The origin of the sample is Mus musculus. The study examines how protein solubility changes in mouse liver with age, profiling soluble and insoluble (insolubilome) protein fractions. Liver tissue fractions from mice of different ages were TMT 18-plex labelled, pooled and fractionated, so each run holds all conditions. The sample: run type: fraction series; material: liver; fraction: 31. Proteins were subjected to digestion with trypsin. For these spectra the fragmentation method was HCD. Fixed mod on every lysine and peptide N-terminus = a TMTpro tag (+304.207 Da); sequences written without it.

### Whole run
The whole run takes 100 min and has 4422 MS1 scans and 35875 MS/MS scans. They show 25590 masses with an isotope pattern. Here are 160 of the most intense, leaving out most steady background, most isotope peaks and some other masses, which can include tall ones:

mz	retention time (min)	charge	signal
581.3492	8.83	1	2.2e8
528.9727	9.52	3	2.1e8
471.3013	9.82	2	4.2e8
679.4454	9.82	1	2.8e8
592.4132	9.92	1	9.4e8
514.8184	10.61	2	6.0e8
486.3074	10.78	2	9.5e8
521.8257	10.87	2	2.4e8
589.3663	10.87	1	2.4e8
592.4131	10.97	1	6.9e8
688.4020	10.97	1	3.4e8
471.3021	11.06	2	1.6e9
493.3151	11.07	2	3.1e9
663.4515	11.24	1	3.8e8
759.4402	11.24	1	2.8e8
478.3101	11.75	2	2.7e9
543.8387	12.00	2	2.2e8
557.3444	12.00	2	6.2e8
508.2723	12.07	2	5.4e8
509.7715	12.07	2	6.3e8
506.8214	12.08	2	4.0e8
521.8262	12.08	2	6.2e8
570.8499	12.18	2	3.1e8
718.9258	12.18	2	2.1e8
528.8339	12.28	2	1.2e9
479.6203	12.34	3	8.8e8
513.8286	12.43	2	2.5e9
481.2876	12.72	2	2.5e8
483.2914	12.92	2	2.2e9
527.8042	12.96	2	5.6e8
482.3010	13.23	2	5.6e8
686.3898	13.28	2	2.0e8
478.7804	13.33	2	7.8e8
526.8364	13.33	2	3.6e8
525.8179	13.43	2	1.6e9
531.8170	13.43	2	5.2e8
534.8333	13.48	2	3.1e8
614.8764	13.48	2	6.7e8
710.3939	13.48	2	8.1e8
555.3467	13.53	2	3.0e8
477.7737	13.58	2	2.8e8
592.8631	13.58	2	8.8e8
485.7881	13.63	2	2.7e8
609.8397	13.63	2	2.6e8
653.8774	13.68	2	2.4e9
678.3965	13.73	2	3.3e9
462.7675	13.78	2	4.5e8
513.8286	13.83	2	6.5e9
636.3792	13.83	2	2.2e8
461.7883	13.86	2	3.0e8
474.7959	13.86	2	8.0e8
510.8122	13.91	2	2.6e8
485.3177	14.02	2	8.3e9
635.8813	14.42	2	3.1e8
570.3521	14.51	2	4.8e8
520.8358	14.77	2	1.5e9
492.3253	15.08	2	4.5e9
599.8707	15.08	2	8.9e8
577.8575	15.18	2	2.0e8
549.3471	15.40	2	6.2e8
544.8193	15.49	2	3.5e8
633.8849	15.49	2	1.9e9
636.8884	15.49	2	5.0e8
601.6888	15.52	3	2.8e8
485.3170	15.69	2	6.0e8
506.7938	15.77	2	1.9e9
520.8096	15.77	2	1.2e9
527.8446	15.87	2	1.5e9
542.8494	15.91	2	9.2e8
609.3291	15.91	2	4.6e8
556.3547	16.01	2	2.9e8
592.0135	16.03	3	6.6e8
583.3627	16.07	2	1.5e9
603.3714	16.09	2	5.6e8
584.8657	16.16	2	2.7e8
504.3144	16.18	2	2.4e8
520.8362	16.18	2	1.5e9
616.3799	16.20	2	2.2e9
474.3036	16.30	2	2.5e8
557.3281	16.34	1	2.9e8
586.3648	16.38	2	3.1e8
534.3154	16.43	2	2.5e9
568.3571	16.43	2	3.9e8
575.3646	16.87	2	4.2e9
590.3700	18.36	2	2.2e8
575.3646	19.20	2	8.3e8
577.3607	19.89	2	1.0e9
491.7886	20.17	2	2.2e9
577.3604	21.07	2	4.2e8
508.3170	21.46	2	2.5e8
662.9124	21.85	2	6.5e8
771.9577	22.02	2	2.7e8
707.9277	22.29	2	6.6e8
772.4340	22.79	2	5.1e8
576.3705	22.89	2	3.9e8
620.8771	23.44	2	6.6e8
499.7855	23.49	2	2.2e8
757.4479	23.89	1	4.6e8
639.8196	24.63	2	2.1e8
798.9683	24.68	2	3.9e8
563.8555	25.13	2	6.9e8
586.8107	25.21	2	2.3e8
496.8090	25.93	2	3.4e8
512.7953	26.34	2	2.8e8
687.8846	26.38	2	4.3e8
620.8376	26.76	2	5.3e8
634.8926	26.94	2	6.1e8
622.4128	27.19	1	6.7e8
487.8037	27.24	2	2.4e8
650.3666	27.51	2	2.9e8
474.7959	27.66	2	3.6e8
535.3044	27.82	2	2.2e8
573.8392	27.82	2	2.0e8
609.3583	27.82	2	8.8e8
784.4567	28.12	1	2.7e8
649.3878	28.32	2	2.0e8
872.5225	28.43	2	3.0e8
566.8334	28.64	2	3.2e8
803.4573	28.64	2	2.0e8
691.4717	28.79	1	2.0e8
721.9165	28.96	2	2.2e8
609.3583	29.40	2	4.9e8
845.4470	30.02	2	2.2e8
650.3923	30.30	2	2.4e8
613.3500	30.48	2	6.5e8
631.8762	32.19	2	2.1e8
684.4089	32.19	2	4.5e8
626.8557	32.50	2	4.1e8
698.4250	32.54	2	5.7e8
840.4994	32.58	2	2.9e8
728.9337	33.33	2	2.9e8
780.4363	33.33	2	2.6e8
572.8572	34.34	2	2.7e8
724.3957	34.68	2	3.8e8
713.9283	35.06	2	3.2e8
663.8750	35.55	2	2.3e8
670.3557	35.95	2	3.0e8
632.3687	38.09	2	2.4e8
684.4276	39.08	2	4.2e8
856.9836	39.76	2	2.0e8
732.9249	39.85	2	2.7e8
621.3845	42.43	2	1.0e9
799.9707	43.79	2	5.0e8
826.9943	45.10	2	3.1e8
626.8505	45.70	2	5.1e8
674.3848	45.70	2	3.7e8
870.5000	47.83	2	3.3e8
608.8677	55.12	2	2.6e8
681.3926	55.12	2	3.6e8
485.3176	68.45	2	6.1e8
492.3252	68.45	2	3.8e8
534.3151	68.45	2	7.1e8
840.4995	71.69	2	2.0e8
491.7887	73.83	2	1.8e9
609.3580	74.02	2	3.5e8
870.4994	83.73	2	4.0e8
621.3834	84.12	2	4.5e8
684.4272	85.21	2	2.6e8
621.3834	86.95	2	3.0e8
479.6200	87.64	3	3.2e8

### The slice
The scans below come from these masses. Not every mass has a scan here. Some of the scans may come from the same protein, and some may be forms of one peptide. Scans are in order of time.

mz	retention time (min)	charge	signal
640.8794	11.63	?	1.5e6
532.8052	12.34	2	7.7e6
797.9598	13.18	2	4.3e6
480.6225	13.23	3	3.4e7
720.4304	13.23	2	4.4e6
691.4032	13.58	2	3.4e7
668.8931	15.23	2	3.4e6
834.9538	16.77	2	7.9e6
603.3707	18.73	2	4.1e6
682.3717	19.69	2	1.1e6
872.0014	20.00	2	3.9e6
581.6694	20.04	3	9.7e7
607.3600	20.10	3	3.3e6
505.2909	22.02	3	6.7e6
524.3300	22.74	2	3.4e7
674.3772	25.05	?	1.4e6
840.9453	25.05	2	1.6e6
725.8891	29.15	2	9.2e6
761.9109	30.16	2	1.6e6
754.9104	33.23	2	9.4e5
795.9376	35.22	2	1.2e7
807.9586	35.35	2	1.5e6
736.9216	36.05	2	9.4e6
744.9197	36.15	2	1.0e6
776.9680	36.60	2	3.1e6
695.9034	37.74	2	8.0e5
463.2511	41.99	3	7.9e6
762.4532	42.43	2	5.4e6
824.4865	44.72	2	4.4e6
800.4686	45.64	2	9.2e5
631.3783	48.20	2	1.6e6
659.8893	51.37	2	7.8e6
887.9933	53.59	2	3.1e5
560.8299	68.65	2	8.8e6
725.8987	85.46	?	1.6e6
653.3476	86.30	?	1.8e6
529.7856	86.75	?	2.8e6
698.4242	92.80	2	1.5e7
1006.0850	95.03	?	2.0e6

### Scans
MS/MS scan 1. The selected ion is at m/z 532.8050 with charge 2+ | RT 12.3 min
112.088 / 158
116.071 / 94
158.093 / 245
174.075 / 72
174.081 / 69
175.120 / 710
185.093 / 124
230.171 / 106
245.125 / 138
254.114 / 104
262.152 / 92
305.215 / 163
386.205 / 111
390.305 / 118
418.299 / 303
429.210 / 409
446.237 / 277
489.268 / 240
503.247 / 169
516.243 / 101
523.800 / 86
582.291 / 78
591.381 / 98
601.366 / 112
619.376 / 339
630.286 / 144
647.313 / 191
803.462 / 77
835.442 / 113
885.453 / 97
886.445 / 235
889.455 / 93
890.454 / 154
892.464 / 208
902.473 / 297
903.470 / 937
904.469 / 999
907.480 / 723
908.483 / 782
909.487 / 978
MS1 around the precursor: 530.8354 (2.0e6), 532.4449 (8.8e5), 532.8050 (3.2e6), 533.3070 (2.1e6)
Fragment annotation: 175.120 y1, 262.152 y2, 446.237 y4, 647.313 y6, 418.299 b1, 619.376 b3, 803.462 b5, 158.093 y1-NH3, 245.125 y2-NH3, 429.210 y4-NH3, 516.243 y5-NH3, 630.286 y6-NH3, 601.366 b3-H2O, 390.305 a1, 591.381 a3, 523.800 prec-H2O++, 112.088 imm R-NH3, 305.215 whole tag
ID: LNSPSSR (60%)
Protein: DNA ligase 3 (Lig3, P97386), if the peptide is right

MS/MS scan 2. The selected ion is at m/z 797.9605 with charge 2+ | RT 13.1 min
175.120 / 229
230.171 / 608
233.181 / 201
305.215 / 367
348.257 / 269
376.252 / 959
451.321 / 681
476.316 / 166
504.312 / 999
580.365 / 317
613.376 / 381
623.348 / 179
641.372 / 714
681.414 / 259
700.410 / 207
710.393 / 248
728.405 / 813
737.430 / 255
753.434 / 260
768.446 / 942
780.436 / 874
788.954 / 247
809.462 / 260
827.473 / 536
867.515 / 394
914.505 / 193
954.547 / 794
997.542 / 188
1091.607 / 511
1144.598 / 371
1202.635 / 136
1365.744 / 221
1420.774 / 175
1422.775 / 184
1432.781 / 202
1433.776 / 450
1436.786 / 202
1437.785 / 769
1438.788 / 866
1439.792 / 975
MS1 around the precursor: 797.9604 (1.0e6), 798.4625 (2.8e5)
Fragment annotation: 451.321 y1, 580.365 y2, 681.414 y3, 768.446 y4, 867.515 y5, 954.547 y6, 1091.607 y7, 376.252 b1, 504.312 b2, 641.372 b3, 728.405 b4, 827.473 b5, 914.505 b6, 1144.598 b8, 1202.635 y8-NH3, 710.393 b4-H2O, 809.462 b5-H2O, 997.542 b7-H2O, 348.257 a1, 476.316 a2, 613.376 a3, 700.410 a4, 788.954 prec-H2O++, 305.215 whole tag
ID: AQHSVSTEK (99%)
Protein: 14 kDa phosphohistidine phosphatase (Phpt1, Q9DAK9)

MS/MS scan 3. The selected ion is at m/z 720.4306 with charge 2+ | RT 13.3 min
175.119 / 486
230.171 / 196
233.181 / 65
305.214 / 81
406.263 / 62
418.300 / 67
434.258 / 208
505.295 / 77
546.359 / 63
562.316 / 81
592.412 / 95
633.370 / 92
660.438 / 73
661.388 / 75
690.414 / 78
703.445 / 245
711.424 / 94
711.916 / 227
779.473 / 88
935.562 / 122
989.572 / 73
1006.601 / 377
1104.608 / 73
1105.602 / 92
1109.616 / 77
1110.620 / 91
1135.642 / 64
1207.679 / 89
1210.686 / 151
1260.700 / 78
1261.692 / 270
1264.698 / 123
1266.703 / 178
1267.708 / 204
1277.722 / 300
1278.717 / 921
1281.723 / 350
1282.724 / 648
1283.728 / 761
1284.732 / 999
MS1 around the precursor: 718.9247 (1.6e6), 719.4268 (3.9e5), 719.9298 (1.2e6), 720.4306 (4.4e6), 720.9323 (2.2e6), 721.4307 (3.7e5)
Fragment annotation: 175.119 y1, 779.473 y4, 935.562 y6, 1006.601 y7, 434.258 b1, 505.295 b2, 562.316 b3, 661.388 b4, 633.370 b7++, 989.572 y7-NH3, 406.263 a1, 711.424 prec-H2O++, 711.916 prec-NH3++, 305.214 whole tag
ID: EAGVGKDR (99%)
Protein: Transaldolase (Taldo1, Q93092)

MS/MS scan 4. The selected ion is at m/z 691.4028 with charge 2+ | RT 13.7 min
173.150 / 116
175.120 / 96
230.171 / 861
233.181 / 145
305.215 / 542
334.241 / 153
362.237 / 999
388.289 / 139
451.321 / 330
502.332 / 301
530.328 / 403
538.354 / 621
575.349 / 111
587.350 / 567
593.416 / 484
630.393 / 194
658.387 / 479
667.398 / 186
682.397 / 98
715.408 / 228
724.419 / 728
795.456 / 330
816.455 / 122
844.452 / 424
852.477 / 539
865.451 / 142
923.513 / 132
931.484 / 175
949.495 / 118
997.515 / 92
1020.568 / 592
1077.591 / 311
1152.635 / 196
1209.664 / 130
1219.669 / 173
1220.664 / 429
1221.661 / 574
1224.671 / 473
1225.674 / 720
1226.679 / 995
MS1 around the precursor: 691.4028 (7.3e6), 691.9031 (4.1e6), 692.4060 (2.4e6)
Fragment annotation: 451.321 y1, 795.456 y4, 923.513 y5, 1020.568 y6, 362.237 b1, 587.350 b3, 931.484 b6, 334.241 a1, 682.397 prec-H2O++, 305.215 whole tag
ID: GPQESQK (55%); alternatively GPQEQSK (35%)
The peaks leave doubt about the order of one residue pair.
Protein: F-box only protein 40 (Fbxo40, P62932), if the peptide is right

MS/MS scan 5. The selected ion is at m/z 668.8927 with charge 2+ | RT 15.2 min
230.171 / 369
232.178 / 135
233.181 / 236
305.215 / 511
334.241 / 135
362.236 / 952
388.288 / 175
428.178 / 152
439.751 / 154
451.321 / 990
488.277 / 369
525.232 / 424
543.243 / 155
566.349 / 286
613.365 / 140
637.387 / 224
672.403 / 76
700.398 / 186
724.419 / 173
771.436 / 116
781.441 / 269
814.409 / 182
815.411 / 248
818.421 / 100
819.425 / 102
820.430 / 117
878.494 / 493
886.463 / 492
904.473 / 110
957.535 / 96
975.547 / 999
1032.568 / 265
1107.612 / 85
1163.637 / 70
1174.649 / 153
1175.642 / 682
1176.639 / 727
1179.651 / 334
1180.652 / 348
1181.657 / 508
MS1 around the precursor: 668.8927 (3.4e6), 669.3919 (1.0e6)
Fragment annotation: 451.321 y1, 566.349 y2, 637.387 y3, 724.419 y4, 781.441 y5, 878.494 y6, 439.751 y6++, 975.547 y7, 488.277 y7++, 362.236 b1, 613.365 b4, 700.398 b5, 771.436 b6, 886.463 b7, 957.535 y7-H2O, 334.241 a1, 672.403 a5, 428.178 int(PGSAD), 525.232 int(PPGSAD), 305.215 whole tag
ID: GPPGSADK (99%)
Protein: Exosome RNA helicase MTR4 (Mtrex, Q9CZU3)

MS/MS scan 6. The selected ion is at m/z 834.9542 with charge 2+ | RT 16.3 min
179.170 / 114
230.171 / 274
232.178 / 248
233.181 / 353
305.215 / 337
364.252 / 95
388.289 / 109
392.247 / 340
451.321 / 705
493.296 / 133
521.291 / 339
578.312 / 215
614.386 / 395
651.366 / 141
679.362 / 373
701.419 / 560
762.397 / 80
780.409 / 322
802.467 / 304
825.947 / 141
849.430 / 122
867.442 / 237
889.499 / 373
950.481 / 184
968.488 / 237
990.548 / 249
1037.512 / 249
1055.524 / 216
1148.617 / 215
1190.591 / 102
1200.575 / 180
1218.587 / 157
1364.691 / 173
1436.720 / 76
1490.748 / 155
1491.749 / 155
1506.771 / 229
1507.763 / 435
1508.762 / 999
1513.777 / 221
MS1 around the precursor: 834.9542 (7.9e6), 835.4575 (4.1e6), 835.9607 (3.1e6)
Fragment annotation: 451.321 y1, 614.386 y2, 701.419 y3, 802.467 y4, 889.499 y5, 990.548 y6, 1148.617 y8, 392.247 b1, 521.291 b2, 578.312 b3, 679.362 b4, 780.409 b5, 867.442 b6, 968.488 b7, 1055.524 b8, 1218.587 b9, 762.397 b5-H2O, 849.430 b6-H2O, 950.481 b7-H2O, 1037.512 b8-H2O, 1200.575 b9-H2O, 364.252 a1, 493.296 a2, 651.366 a4, 1190.591 a9, 825.947 prec-H2O++, 305.215 whole tag
ID: SEGTTSTSYK (99%)
Protein: Palmitoyltransferase ZDHHC5 (Zdhhc5, Q8VDZ4)

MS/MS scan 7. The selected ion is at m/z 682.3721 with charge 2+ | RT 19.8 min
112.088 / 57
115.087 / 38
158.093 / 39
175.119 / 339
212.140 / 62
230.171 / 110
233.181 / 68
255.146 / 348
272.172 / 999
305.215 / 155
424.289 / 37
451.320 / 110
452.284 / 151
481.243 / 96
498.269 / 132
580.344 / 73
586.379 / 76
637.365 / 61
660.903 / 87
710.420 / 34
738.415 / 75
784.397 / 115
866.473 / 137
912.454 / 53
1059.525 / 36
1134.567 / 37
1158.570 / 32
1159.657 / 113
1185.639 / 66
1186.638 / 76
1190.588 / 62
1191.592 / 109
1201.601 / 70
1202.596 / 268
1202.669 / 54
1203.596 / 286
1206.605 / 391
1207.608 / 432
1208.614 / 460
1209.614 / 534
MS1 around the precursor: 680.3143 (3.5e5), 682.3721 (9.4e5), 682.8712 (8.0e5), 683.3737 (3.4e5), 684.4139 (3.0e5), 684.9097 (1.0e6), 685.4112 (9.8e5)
Fragment annotation: 175.119 y1, 272.172 y2, 498.269 y4, 784.397 y7, 912.454 y8, 452.284 b1, 580.344 b2, 637.365 b3, 738.415 b4, 866.473 b5, 158.093 y1-NH3, 255.146 y2-NH3, 481.243 y4-NH3, 424.289 a1, 710.420 a4, 112.088 imm R-NH3, 305.215 whole tag
ID: FQGTQPEPR (99%)
Protein: 3-mercaptopyruvate sulfurtransferase (Mpst, Q99J99)

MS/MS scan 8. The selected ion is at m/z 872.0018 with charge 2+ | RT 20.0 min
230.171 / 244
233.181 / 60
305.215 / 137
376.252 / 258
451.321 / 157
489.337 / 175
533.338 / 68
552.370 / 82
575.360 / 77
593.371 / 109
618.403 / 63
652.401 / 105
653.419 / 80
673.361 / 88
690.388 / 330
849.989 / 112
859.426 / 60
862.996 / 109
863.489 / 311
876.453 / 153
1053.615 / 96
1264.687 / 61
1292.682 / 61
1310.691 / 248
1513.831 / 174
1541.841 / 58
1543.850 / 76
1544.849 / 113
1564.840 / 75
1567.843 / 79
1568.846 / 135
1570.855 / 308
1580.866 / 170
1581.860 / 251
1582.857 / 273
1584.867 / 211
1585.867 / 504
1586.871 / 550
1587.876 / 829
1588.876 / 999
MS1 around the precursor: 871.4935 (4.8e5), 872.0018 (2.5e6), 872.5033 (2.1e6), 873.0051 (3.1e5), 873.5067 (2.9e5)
Fragment annotation: 451.321 y1, 552.370 y2, 653.419 y3, 1053.615 y7, 575.360 b2, 690.388 b3, 876.453 b5, 1292.682 b9, 673.361 b3-NH3, 859.426 b5-NH3, 1264.687 a9, 862.996 prec-H2O++, 863.489 prec-NH3++, 305.215 whole tag
ID: NRDGETLTTK (99%)
Protein: Adrenodoxin, mitochondrial (Fdx1, P46656)

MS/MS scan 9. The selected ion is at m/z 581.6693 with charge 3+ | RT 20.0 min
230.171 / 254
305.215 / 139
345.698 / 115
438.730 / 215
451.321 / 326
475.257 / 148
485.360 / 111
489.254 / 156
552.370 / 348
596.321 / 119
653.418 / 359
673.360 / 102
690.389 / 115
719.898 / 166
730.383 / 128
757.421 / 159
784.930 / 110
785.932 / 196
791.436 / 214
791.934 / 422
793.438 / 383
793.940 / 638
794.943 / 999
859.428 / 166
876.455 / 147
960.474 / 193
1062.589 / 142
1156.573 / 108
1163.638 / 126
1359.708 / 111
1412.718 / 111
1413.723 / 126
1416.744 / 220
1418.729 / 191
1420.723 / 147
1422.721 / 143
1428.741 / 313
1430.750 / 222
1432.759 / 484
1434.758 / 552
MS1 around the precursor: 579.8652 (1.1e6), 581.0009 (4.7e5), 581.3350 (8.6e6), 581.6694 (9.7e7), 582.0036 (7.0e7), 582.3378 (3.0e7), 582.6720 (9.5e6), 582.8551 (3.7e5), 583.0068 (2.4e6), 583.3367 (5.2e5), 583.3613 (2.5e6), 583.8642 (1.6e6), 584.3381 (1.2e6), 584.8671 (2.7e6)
The same neutral mass as scan 8, at another charge and at about the same time. Shared peaks include that scan's b3, b5, y1, y2 and y3.
Fragment annotation: 451.321 y1, 552.370 y2, 653.418 y3, 690.389 b3, 345.698 b3++, 876.455 b5, 438.730 b5++, 489.254 b6++, 596.321 b8++, 673.360 b3-NH3, 730.383 b4-NH3, 859.428 b5-NH3, 960.474 b6-NH3, 305.215 whole tag
ID: NRDGETLTTK (99%)
Protein: Adrenodoxin, mitochondrial (Fdx1, P46656)

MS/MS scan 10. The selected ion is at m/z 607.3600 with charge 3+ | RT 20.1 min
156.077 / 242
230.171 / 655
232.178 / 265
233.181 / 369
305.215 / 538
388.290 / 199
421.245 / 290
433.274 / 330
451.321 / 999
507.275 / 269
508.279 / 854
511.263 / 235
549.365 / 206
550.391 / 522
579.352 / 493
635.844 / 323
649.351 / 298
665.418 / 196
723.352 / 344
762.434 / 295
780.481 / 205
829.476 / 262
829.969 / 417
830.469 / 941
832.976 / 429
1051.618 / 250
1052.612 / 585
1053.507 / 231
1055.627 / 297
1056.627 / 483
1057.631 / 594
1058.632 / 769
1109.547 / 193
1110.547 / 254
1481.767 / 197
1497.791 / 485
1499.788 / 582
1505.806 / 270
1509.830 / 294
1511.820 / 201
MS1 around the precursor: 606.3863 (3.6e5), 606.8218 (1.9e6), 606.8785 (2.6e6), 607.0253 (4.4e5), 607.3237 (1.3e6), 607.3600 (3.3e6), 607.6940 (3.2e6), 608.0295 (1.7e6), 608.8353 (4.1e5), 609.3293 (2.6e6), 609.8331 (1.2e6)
Fragment annotation: 451.321 y1, 550.391 y2, 665.418 y3, 549.365 y4++, 723.352 b4, 635.844 b6++, 305.215 whole tag
ID: SESDKDVK (99%)
Protein: Serine and arginine-rich splicing factor 11 (Srsf11, E9Q6E5)

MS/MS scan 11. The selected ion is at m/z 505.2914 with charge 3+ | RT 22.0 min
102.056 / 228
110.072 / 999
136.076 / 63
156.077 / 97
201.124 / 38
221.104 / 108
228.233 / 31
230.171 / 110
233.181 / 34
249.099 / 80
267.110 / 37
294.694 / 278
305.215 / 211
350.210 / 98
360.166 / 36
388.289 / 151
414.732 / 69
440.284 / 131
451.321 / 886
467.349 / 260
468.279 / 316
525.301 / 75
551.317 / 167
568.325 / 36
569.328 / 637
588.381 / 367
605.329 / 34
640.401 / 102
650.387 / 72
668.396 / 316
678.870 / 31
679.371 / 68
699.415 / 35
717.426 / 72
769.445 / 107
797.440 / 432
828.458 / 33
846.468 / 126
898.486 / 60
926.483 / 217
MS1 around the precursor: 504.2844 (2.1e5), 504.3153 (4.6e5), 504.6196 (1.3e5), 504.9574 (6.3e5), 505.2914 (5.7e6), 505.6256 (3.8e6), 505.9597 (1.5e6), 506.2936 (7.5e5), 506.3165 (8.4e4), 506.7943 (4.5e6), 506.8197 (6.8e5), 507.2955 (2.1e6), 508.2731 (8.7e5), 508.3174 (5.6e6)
Fragment annotation: 451.321 y1, 588.381 y2, 294.694 y2++, 717.426 y3, 846.468 y4, 468.279 b1, 569.328 b2, 668.396 b3, 797.440 b4, 926.483 b5, 699.415 y3-H2O, 350.210 y3-H2O++, 828.458 y4-H2O, 414.732 y4-H2O++, 551.317 b2-H2O, 650.387 b3-H2O, 440.284 a1, 640.401 a3, 769.445 a4, 898.486 a5, 201.124 int(TV), 249.099 int(EH-H2O), 267.110 int(EH), 102.056 imm E, 110.072 imm H, 136.076 imm Y, 305.215 whole tag
ID: YTVEEHK (99%)
Protein: GTPase IMAP family member 4 (Gimap4, Q99JY3)

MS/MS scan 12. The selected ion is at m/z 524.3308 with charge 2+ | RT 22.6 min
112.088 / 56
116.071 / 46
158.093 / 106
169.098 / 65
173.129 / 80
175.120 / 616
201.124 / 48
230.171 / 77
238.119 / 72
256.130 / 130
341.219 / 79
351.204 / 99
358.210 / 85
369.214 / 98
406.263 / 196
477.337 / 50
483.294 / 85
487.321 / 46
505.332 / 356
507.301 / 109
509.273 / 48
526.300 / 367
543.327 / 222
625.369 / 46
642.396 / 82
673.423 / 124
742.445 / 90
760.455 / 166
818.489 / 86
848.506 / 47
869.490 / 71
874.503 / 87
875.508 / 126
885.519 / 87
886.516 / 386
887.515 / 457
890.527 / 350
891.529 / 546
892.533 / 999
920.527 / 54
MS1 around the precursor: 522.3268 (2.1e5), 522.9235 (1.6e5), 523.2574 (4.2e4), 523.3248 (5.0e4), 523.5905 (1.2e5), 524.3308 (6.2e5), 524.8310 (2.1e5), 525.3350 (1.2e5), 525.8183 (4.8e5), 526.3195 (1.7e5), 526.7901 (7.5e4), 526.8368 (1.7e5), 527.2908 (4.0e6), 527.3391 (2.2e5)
Fragment annotation: 175.120 y1, 543.327 y5, 642.396 y6, 406.263 b1, 505.332 b2, 673.423 b4, 760.455 b5, 158.093 y1-NH3, 358.210 y3-NH3, 526.300 y5-NH3, 625.369 y6-NH3, 487.321 b2-H2O, 742.445 b5-H2O, 477.337 a2, 238.119 int(PAS-H2O), 256.130 int(PAS), 369.214 int(PASI), 112.088 imm R-NH3
ID: TVPASIR (99%)
Protein: Glycine dehydrogenase (decarboxylating), mitochondrial (Gldc, Q91W43)

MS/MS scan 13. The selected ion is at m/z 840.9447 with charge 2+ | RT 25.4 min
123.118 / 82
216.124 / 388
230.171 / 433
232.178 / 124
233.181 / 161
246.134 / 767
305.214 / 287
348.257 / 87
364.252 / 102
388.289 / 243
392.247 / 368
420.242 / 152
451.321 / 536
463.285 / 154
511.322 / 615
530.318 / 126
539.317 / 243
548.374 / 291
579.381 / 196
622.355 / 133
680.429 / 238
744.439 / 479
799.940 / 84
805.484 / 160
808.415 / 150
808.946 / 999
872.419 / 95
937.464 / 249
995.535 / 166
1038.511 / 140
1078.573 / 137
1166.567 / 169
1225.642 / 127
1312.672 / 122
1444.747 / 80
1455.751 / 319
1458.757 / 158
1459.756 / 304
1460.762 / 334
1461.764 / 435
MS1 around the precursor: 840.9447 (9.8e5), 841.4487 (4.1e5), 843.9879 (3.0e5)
Fragment annotation: 451.321 y1, 579.381 y2, 680.429 y3, 995.535 y6, 392.247 b1, 539.317 b2, 872.419 b5, 1078.573 y7-CH4SO, 1225.642 y8-CH4SO, 622.355 b3-CH4SO, 808.415 b5-CH4SO, 937.464 b6-CH4SO, 1038.511 b7-CH4SO, 1166.567 b8-CH4SO, 364.252 a1, 511.322 a2, 808.946 prec-CH4SO++, 305.214 whole tag
ID: SFM(ox)GEETQK (99%)
Protein: SEC14-like protein 4 (Sec14l4, Q8R0F9)

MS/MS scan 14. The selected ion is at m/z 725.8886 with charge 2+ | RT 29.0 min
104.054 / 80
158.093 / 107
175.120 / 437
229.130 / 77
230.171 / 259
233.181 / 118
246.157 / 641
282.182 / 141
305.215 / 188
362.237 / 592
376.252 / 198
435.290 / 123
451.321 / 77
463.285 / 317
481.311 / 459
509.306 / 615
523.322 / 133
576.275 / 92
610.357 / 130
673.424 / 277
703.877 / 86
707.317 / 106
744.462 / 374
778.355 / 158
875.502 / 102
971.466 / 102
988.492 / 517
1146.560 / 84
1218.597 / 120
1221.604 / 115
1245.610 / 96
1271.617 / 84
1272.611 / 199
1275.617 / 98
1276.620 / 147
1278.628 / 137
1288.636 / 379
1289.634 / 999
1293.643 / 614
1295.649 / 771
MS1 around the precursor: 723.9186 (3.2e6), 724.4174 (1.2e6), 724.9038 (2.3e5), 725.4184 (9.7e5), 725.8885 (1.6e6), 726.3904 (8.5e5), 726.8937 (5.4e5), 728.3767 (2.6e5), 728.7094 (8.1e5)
Fragment annotation: 175.120 y1, 246.157 y2, 576.275 y5, 707.317 y6, 778.355 y7, 988.492 y9, 362.237 b1, 463.285 b2, 673.424 b4, 744.462 b5, 875.502 b6, 158.093 y1-NH3, 229.130 y2-NH3, 971.466 y9-NH3, 435.290 a2, 282.182 int(PLA), 104.054 imm M, 305.215 whole tag
ID: GTPLAMSNEAR (99%)
Protein: Apolipoprotein L 9b (Apol9b, Q8C7I4)

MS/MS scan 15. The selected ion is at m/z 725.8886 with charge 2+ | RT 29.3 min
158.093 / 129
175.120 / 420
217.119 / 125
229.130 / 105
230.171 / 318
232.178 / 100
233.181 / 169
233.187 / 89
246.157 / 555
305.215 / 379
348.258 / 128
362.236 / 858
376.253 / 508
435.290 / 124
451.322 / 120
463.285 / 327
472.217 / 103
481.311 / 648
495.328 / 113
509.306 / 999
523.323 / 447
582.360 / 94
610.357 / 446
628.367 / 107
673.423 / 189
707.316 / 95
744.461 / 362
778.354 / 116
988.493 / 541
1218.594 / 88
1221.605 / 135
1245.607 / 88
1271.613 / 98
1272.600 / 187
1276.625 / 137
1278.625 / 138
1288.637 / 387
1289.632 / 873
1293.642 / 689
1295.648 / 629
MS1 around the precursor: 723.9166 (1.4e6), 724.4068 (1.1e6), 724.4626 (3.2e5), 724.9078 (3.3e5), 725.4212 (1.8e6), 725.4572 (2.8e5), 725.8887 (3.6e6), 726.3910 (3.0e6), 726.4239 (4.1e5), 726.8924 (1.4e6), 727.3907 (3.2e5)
The same precursor as scan 14 and at about the same time. Shared peaks include scan 14's b2, b4, b5, y1, y2, y6, y7 and y9.
Fragment annotation: 175.120 y1, 246.157 y2, 707.316 y6, 778.354 y7, 988.493 y9, 362.236 b1, 463.285 b2, 673.423 b4, 744.461 b5, 158.093 y1-NH3, 229.130 y2-NH3, 472.217 y4-NH3, 435.290 a2, 305.215 whole tag
ID: GTPLAMSNEAR (99%)
Protein: Apolipoprotein L 9b (Apol9b, Q8C7I4)

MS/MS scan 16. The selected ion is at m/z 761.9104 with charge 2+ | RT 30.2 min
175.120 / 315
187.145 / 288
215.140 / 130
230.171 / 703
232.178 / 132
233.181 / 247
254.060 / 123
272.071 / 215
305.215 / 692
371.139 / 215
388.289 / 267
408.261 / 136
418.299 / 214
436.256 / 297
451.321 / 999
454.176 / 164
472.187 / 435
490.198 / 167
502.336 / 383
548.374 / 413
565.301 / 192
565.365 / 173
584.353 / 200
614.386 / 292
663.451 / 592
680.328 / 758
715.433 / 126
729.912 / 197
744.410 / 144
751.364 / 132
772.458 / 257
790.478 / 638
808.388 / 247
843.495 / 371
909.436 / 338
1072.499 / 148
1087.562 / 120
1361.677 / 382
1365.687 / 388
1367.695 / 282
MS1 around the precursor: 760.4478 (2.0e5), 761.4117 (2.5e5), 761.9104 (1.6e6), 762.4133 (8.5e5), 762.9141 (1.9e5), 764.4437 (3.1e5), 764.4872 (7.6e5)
Fragment annotation: 451.321 y1, 614.386 y2, 715.433 y3, 772.458 y4, 843.495 y5, 1087.562 y7, 436.256 b1, 565.301 b2, 680.328 b3, 751.364 b4, 808.388 b5, 909.436 b6, 1072.499 b7, 408.261 a1, 305.215 whole tag
ID: MEDAGTYK (99%)
Protein: SLAM family member 5 (Cd84, Q18PI6)

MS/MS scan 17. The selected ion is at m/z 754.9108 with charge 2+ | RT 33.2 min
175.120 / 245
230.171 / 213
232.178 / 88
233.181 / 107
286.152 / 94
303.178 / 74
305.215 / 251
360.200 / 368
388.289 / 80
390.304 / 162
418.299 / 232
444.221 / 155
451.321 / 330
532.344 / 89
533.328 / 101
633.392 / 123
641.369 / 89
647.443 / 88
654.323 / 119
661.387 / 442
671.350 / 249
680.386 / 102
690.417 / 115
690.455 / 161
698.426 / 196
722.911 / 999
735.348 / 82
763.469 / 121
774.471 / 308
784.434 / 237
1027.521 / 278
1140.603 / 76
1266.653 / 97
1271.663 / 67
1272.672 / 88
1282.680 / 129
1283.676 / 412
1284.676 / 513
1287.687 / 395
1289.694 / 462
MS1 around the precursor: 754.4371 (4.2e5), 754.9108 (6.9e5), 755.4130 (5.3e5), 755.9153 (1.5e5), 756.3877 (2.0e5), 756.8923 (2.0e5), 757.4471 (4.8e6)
Fragment annotation: 175.120 y1, 303.178 y2, 735.348 y6, 418.299 b1, 532.344 b2, 661.387 b3, 774.471 b4, 286.152 y2-NH3, 671.350 y6-CH4SO, 784.434 y7-CH4SO, 1027.521 y9-CH4SO, 390.304 a1, 633.392 a3, 722.911 prec-CH4SO++, 305.215 whole tag
ID: INELPSTM(ox)QR (99%)
Protein: Protein numb homolog (Numb, Q9QZS3)

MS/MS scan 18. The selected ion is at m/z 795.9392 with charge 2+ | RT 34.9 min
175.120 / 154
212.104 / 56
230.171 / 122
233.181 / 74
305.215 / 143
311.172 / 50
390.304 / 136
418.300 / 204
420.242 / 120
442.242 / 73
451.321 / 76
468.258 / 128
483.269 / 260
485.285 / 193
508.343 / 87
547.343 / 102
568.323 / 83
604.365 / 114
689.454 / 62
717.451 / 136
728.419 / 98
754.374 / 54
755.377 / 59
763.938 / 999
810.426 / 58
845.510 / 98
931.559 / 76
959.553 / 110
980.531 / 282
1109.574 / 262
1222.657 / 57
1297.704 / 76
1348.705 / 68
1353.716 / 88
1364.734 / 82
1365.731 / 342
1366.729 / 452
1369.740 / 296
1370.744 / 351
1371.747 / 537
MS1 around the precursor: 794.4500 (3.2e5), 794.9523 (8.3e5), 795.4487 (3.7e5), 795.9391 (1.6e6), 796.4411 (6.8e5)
Fragment annotation: 175.120 y1, 485.285 y4, 418.300 b1, 547.343 b2, 604.365 b3, 717.451 b4, 845.510 b5, 959.553 b6, 468.258 y4-NH3, 568.323 y5-CH4SO, 810.426 y7-CH4SO, 980.531 y9-CH4SO, 1109.574 y10-CH4SO, 390.304 a1, 689.454 a4, 931.559 a6, 763.938 prec-CH4SO++, 311.172 int(PNV), 305.215 whole tag
ID: IEGIQNM(ox)PNVR (99%)
Protein: Sarcosine dehydrogenase, mitochondrial (Sardh, Q99LB7)

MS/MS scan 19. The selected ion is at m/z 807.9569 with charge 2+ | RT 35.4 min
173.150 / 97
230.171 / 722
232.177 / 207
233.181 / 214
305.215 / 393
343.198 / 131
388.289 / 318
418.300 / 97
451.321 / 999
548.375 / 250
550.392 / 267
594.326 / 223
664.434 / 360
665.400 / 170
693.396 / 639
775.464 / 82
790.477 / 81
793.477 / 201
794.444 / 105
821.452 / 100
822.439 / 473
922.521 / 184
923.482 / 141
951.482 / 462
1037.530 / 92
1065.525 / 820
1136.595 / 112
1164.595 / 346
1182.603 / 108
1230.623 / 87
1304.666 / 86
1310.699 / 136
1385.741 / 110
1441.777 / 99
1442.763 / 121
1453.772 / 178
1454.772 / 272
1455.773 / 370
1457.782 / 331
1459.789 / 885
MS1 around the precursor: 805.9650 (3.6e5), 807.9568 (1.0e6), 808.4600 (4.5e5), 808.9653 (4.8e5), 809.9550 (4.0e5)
Fragment annotation: 451.321 y1, 550.392 y2, 664.434 y3, 793.477 y4, 922.521 y5, 693.396 b4, 822.439 b5, 951.482 b6, 1065.525 b7, 1164.595 b8, 775.464 y4-H2O, 665.400 a4, 794.444 a5, 923.482 a6, 1037.530 a7, 1136.595 a8, 305.215 whole tag
ID: GISMEENVK (99%)
Protein: Xin actin-binding repeat-containing protein 2 (Xirp2, Q4U4S6)

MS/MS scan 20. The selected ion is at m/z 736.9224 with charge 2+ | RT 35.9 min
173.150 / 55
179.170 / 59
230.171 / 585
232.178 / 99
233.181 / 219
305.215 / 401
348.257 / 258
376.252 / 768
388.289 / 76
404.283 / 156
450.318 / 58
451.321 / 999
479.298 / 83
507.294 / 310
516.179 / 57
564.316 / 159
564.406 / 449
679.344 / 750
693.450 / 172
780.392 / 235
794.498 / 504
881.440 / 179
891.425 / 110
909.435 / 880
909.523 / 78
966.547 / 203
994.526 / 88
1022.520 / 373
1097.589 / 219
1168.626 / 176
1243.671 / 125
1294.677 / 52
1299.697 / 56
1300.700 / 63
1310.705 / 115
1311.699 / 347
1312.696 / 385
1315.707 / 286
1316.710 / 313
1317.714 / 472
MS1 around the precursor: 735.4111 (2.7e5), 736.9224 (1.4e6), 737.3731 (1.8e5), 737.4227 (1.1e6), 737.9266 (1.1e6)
Fragment annotation: 451.321 y1, 564.406 y2, 693.450 y3, 794.498 y4, 909.523 y5, 966.547 y6, 1097.589 y7, 376.252 b1, 507.294 b2, 564.316 b3, 679.344 b4, 780.392 b5, 909.435 b6, 1022.520 b7, 891.425 b6-H2O, 348.257 a1, 479.298 a2, 881.440 a6, 994.526 a7, 305.215 whole tag
ID: AMGDTEIK (99%)
Protein: Coatomer subunit beta' (Copb2, O55029)

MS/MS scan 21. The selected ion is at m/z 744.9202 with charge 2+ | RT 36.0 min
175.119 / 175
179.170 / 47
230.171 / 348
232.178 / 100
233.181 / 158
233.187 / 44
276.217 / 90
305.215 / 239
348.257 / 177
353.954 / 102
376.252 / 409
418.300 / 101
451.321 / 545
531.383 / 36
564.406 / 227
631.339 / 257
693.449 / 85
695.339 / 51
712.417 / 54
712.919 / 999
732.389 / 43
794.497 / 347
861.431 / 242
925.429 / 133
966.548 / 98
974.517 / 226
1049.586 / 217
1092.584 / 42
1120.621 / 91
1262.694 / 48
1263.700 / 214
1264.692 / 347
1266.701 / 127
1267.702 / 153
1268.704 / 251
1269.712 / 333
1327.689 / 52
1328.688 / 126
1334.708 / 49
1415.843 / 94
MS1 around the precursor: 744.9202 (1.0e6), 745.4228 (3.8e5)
Against scan 20, this peptide measures about 16.00 Da heavier. The peaks in common include that scan's b1, y1, y2, y3, y4 and y6. Moved by the same mass: that scan's b4 to 695.339, b6 to 925.429.
Fragment annotation: 451.321 y1, 564.406 y2, 693.449 y3, 794.497 y4, 966.548 y6, 376.252 b1, 695.339 b4, 925.429 b6, 1049.586 y7-CH4SO, 631.339 b4-CH4SO, 732.389 b5-CH4SO, 861.431 b6-CH4SO, 974.517 b7-CH4SO, 348.257 a1, 712.919 prec-CH4SO++, 305.215 whole tag
ID: AM(ox)GDTEIK (99%)
Protein: Coatomer subunit beta' (Copb2, O55029)

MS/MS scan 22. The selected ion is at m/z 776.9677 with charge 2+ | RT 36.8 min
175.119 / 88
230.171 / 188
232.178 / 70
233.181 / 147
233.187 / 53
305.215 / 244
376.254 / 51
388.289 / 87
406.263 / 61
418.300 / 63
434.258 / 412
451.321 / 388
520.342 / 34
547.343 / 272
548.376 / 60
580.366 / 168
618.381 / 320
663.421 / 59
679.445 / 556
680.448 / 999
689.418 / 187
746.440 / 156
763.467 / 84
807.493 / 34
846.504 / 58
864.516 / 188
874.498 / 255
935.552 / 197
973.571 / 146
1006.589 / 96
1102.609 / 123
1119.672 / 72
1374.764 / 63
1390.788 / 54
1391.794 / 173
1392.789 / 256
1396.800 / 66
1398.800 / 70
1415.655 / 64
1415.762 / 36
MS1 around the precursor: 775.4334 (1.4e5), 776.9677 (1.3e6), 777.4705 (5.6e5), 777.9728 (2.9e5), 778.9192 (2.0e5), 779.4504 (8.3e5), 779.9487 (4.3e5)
Fragment annotation: 451.321 y1, 580.366 y2, 807.493 y4, 864.516 y5, 935.552 y6, 1006.589 y7, 1119.672 y8, 434.258 b1, 547.343 b2, 618.381 b3, 689.418 b4, 746.440 b5, 874.498 b6, 973.571 b7, 1102.609 b8, 846.504 y5-H2O, 406.263 a1, 305.215 whole tag
ID: ELAAGQVEK (99%)
Protein: E3 ubiquitin-protein ligase RBBP6 (Rbbp6, P97868)

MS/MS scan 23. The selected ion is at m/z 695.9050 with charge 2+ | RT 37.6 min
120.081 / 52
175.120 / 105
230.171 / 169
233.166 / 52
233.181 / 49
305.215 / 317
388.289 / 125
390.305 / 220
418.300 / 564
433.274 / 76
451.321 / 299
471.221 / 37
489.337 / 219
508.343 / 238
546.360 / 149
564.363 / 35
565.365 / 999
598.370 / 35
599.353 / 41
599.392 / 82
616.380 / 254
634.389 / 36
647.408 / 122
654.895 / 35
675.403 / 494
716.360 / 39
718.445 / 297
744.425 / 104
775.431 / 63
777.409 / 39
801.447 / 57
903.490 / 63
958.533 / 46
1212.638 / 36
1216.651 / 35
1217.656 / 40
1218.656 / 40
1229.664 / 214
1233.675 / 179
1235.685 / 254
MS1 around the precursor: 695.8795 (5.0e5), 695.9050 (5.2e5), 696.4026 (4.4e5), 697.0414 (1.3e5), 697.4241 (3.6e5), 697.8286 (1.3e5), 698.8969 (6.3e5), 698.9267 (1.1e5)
Fragment annotation: 175.120 y1, 616.380 y5, 958.533 y8, 433.274 b1, 546.360 b2, 775.431 b4, 903.490 b5, 598.370 y5-H2O, 599.353 y5-NH3, 305.215 whole tag
ID: QLNDQLISR (90%)
Protein: Trafficking protein particle complex 8 (Trappc8, A0A286YCX6)

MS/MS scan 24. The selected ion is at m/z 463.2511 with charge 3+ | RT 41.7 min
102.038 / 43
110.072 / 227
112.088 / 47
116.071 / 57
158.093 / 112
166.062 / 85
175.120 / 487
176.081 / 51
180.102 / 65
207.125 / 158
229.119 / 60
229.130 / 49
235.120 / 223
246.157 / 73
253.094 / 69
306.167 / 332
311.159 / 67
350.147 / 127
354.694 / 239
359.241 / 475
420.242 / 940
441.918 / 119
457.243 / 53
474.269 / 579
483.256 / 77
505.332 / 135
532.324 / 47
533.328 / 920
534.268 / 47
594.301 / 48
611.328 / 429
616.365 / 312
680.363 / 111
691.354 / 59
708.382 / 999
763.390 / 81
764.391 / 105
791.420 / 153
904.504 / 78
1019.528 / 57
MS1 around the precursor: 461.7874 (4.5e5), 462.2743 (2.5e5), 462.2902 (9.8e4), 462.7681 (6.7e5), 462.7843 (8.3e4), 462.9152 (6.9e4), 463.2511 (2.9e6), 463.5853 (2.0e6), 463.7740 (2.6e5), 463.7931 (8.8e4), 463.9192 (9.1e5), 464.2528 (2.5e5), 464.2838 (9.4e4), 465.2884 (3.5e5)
Fragment annotation: 175.120 y1, 246.157 y2, 359.241 y3, 474.269 y4, 611.328 y5, 306.167 y5++, 708.382 y6, 354.694 y6++, 420.242 b1, 533.328 b2, 680.363 b3, 158.093 y1-NH3, 229.130 y2-NH3, 594.301 y5-NH3, 691.354 y6-NH3, 791.420 y7-CH4SO, 904.504 y8-CH4SO, 616.365 b3-CH4SO, 505.332 a2, 441.918 prec-CH4SO+++, 457.243 prec-H2O+++, 207.125 int(PH-CO), 229.119 int(DL), 235.120 int(PH), 253.094 int(HD), 350.147 int(PHD), 534.268 int(PHDLA), 110.072 imm H, 112.088 imm R-NH3
ID: DLM(ox)PHDLAR (99%)
Protein: Trifunctional enzyme subunit beta, mitochondrial (Hadhb, Q99JY0)

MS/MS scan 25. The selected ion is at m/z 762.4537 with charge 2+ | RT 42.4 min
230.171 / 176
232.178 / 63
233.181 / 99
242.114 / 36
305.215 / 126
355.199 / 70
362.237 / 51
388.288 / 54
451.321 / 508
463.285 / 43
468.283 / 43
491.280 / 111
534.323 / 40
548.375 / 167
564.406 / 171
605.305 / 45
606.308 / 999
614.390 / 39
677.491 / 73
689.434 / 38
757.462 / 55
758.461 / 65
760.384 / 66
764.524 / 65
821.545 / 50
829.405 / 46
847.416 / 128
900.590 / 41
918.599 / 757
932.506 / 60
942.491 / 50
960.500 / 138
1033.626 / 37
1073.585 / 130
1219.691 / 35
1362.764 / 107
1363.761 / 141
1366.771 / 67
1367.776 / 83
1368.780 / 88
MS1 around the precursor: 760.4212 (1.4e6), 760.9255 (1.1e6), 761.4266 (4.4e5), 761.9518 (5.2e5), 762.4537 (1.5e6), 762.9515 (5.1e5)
Fragment annotation: 451.321 y1, 564.406 y2, 677.491 y3, 764.524 y4, 821.545 y5, 918.599 y6, 1033.626 y7, 362.237 b1, 491.280 b2, 606.308 b3, 760.384 b5, 847.416 b6, 960.500 b7, 1073.585 b8, 900.590 y6-H2O, 829.405 b6-H2O, 942.491 b7-H2O, 463.285 a2, 932.506 a7, 242.114 int(PGS), 355.199 int(PGSL), 468.283 int(PGSLI), 305.215 whole tag
ID: GEDPGSLIK (99%)
Protein: Transmembrane protein 205 (Tmem205, Q91XE8)

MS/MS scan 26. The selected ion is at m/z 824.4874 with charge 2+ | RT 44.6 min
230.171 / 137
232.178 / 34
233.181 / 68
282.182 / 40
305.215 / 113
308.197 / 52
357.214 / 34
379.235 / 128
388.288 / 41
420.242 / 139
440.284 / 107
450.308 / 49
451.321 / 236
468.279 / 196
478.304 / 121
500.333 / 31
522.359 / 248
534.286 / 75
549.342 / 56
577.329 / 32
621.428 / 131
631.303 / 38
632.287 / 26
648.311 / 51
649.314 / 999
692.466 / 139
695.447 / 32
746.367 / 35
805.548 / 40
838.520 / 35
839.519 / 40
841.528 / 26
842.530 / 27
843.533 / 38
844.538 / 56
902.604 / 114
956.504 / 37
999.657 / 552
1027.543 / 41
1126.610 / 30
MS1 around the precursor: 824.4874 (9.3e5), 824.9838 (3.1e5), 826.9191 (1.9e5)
Fragment annotation: 451.321 y1, 522.359 y2, 621.428 y3, 692.466 y4, 805.548 y5, 902.604 y6, 999.657 y7, 500.333 y7++, 420.242 b1, 534.286 b2, 649.314 b3, 746.367 b4, 956.504 b6, 1027.543 b7, 1126.610 b8, 631.303 b3-H2O, 632.287 b3-NH3, 282.182 int(PIA), 308.197 int(PPI), 379.235 int(PPIA), 478.304 int(PPIAV), 549.342 int(PPIAVA), 305.215 whole tag
ID: DNDPPIAVAK (99%)
Protein: Protein disulfide-isomerase A4 (Pdia4, P08003)

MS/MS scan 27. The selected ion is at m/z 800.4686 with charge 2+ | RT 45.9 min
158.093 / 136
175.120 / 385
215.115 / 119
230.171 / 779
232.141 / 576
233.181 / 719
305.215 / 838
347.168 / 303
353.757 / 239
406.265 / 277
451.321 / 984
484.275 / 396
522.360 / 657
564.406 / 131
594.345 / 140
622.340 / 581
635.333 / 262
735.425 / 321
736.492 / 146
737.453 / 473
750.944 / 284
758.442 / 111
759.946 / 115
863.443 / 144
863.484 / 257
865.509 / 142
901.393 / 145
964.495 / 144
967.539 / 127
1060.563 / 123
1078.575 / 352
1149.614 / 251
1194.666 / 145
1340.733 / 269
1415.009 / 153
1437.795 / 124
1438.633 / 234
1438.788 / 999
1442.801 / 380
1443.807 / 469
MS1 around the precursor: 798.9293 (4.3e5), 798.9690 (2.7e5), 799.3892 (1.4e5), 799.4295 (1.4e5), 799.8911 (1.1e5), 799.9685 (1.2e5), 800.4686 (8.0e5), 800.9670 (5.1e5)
Fragment annotation: 451.321 y1, 522.360 y2, 737.453 y4, 865.509 y5, 1194.666 y8, 406.265 b1, 622.340 b3, 735.425 b4, 863.484 b5, 1078.575 b7, 1149.614 b8, 1060.563 b7-H2O, 594.345 a3, 305.215 whole tag
ID: TSEIQSQAK (99%)
Protein: Apolipoprotein A-II (Apoa2, P09813)

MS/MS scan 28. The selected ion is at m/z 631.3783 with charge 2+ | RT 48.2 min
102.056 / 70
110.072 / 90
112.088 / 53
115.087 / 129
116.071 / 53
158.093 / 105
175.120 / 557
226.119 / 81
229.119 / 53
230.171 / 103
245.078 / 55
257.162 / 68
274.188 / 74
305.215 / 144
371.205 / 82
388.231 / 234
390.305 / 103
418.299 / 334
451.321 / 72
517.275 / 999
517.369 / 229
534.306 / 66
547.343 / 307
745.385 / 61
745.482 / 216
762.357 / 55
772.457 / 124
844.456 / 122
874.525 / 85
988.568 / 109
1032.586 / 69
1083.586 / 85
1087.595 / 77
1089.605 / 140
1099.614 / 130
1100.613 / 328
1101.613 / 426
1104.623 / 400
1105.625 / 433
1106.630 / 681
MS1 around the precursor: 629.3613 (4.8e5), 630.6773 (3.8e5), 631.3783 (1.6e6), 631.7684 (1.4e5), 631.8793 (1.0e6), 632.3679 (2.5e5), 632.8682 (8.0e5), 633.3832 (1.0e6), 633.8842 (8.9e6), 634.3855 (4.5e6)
Fragment annotation: 175.120 y1, 274.188 y2, 388.231 y3, 517.275 y4, 745.385 y6, 844.456 y7, 418.299 b1, 517.369 b2, 745.482 b4, 874.525 b5, 988.568 b6, 158.093 y1-NH3, 257.162 y2-NH3, 371.205 y3-NH3, 390.305 a1, 229.119 int(LD), 245.078 int(DE), 102.056 imm E, 112.088 imm R-NH3, 305.215 whole tag
ID: LVLDENVR (99%)
Protein: Phosphatidylglycerophosphatase and protein-tyrosine phosphatase 1 (Ptpmt1, Q66GT5)

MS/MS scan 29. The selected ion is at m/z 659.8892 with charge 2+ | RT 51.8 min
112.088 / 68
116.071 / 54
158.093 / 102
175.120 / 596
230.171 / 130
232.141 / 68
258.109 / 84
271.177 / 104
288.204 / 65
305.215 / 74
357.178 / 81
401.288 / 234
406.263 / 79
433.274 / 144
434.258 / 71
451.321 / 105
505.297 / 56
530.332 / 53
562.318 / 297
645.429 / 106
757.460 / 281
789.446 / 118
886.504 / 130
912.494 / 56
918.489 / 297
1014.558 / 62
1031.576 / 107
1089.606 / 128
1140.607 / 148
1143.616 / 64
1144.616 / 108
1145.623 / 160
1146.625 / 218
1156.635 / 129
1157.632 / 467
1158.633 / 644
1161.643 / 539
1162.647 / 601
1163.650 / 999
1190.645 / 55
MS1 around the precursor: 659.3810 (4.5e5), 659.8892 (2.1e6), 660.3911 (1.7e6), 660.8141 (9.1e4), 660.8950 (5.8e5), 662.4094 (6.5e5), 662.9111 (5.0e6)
Fragment annotation: 175.120 y1, 288.204 y2, 401.288 y3, 530.332 y4, 757.460 y6, 886.504 y7, 433.274 b1, 562.318 b2, 789.446 b4, 918.489 b5, 1031.576 b6, 158.093 y1-NH3, 271.177 y2-NH3, 357.178 int(EVQ), 112.088 imm R-NH3, 305.215 whole tag
ID: QEVQELLR (99%)
Protein: Leukotriene-B4 omega-hydroxylase 3 (Cyp4f14, Q9EP75)

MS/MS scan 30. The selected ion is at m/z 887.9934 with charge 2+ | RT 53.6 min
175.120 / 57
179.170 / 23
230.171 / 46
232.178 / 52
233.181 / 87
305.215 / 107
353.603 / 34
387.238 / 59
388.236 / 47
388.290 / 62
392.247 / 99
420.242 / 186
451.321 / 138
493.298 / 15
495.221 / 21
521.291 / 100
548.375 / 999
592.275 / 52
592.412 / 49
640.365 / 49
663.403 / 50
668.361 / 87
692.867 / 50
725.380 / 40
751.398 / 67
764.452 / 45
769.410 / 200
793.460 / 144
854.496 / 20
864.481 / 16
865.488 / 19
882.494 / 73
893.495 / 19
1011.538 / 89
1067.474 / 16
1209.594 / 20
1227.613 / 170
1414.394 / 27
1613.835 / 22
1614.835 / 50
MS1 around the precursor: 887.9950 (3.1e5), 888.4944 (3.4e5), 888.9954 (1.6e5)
Fragment annotation: 451.321 y1, 548.375 y2, 663.403 y3, 764.452 y4, 893.495 y5, 420.242 b1, 521.291 b2, 668.361 b3, 769.410 b4, 882.494 b5, 1011.538 b6, 1227.613 b8, 751.398 b4-H2O, 864.481 b5-H2O, 1209.594 b8-H2O, 392.247 a1, 493.298 a2, 640.365 a3, 854.496 a5, 305.215 whole tag
ID: DTFTIETDPK (99%)
Protein: Cadherin-5 (Cdh5, P55284)

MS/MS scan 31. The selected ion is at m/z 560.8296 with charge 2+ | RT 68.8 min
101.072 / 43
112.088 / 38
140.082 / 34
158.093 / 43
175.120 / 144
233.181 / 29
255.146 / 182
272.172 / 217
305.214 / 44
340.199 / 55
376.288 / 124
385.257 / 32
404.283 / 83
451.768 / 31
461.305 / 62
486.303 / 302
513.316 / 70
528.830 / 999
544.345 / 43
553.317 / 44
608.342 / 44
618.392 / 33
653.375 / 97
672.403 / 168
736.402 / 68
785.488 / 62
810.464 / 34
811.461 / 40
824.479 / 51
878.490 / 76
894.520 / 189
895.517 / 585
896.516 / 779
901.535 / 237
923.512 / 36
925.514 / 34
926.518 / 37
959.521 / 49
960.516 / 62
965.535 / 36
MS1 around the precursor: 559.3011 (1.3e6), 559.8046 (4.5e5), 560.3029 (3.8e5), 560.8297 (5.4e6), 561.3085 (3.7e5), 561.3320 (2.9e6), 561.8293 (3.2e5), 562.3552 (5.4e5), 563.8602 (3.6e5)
Fragment annotation: 175.120 y1, 272.172 y2, 385.257 y3, 513.316 y4, 404.283 b1, 461.305 b2, 608.342 b3, 736.402 b4, 158.093 y1-NH3, 255.146 y2-NH3, 653.375 y6-CH4SO, 544.345 b3-CH4SO, 672.403 b4-CH4SO, 785.488 b5-CH4SO, 376.288 a1, 528.830 prec-CH4SO++, 101.072 imm Q, 112.088 imm R-NH3, 305.214 whole tag
ID: VGM(ox)QIPR (99%)
Protein: NADH-ubiquinone oxidoreductase 75 kDa subunit, mitochondrial (Ndufs1, Q91VD9)

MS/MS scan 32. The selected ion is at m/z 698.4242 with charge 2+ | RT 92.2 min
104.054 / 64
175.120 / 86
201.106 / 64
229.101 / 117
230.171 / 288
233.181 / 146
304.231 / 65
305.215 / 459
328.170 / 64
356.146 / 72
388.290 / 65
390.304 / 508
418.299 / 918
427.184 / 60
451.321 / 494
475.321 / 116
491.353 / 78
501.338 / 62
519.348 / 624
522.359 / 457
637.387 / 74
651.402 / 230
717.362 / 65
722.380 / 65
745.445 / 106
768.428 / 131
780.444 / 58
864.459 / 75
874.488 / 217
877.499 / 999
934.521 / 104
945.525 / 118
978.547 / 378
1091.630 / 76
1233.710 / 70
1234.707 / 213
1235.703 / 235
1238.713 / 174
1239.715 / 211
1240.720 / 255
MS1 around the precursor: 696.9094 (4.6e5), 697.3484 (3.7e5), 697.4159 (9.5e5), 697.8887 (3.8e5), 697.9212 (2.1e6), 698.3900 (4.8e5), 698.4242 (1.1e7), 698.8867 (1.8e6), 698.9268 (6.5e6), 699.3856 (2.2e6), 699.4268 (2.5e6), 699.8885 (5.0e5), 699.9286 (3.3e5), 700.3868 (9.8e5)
Fragment annotation: 451.321 y1, 522.359 y2, 651.402 y3, 780.444 y4, 877.499 y5, 978.547 y6, 418.299 b1, 519.348 b2, 745.445 b4, 874.488 b5, 945.525 b6, 501.338 b2-H2O, 390.304 a1, 491.353 a2, 356.146 int(PEE), 427.184 int(PEEA), 305.215 whole tag
ID: ITPEEAK (99%)
Protein: Small ribosomal subunit protein eS4 (Rps4x, P62702)

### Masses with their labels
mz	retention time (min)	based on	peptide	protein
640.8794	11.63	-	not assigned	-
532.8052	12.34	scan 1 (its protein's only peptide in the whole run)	LNSPSSR (uncertain)	Lig3, if the peptide is right (rests on one peptide)
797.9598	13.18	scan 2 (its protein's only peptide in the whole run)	AQHSVSTEK	Phpt1 (rests on one peptide)
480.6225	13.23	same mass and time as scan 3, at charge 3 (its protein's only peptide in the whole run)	EAGVGKDR	Taldo1 (rests on one peptide)
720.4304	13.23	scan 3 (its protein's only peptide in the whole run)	EAGVGKDR	Taldo1 (rests on one peptide)
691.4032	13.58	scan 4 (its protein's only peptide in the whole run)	GPQESQK (uncertain)	Fbxo40, if the peptide is right (rests on one peptide)
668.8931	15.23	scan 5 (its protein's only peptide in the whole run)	GPPGSADK	Mtrex (rests on one peptide)
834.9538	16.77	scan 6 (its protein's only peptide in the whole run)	SEGTTSTSYK	Zdhhc5 (rests on one peptide)
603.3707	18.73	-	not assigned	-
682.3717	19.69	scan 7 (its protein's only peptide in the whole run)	FQGTQPEPR	Mpst (rests on one peptide)
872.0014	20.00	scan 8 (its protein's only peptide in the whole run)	NRDGETLTTK	Fdx1 (rests on one peptide)
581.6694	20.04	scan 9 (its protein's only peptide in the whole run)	NRDGETLTTK	Fdx1 (rests on one peptide)
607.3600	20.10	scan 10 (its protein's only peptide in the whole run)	SESDKDVK	Srsf11 (rests on one peptide)
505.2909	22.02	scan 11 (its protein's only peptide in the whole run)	YTVEEHK	Gimap4 (rests on one peptide)
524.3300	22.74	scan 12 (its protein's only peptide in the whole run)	TVPASIR	Gldc (rests on one peptide)
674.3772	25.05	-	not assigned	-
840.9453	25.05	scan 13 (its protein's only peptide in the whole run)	SFM(ox)GEETQK	Sec14l4 (rests on one peptide)
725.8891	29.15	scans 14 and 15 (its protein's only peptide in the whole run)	GTPLAMSNEAR	Apol9b (rests on one peptide)
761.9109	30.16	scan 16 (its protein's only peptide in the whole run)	MEDAGTYK	Cd84 (rests on one peptide)
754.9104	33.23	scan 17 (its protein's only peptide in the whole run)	INELPSTM(ox)QR	Numb (rests on one peptide)
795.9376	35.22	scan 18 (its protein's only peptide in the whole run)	IEGIQNM(ox)PNVR	Sardh (rests on one peptide)
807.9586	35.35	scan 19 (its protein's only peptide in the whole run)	GISMEENVK	Xirp2 (rests on one peptide)
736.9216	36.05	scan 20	AMGDTEIK	Copb2
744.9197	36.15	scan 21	AM(ox)GDTEIK	Copb2
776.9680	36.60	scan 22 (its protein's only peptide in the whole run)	ELAAGQVEK	Rbbp6 (rests on one peptide)
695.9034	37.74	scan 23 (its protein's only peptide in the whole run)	QLNDQLISR	Trappc8 (rests on one peptide)
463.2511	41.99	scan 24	DLM(ox)PHDLAR	Hadhb
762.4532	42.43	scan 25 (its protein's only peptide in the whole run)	GEDPGSLIK	Tmem205 (rests on one peptide)
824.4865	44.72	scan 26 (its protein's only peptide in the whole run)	DNDPPIAVAK	Pdia4 (rests on one peptide)
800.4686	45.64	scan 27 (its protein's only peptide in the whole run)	TSEIQSQAK	Apoa2 (rests on one peptide)
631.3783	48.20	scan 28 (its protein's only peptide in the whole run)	LVLDENVR	Ptpmt1 (rests on one peptide)
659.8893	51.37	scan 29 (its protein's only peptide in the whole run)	QEVQELLR	Cyp4f14 (rests on one peptide)
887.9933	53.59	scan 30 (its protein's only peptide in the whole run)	DTFTIETDPK	Cdh5 (rests on one peptide)
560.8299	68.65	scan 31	VGM(ox)QIPR	Ndufs1
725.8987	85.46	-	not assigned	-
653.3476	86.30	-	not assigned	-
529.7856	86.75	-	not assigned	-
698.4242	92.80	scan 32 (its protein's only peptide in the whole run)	ITPEEAK	Rps4x (rests on one peptide)
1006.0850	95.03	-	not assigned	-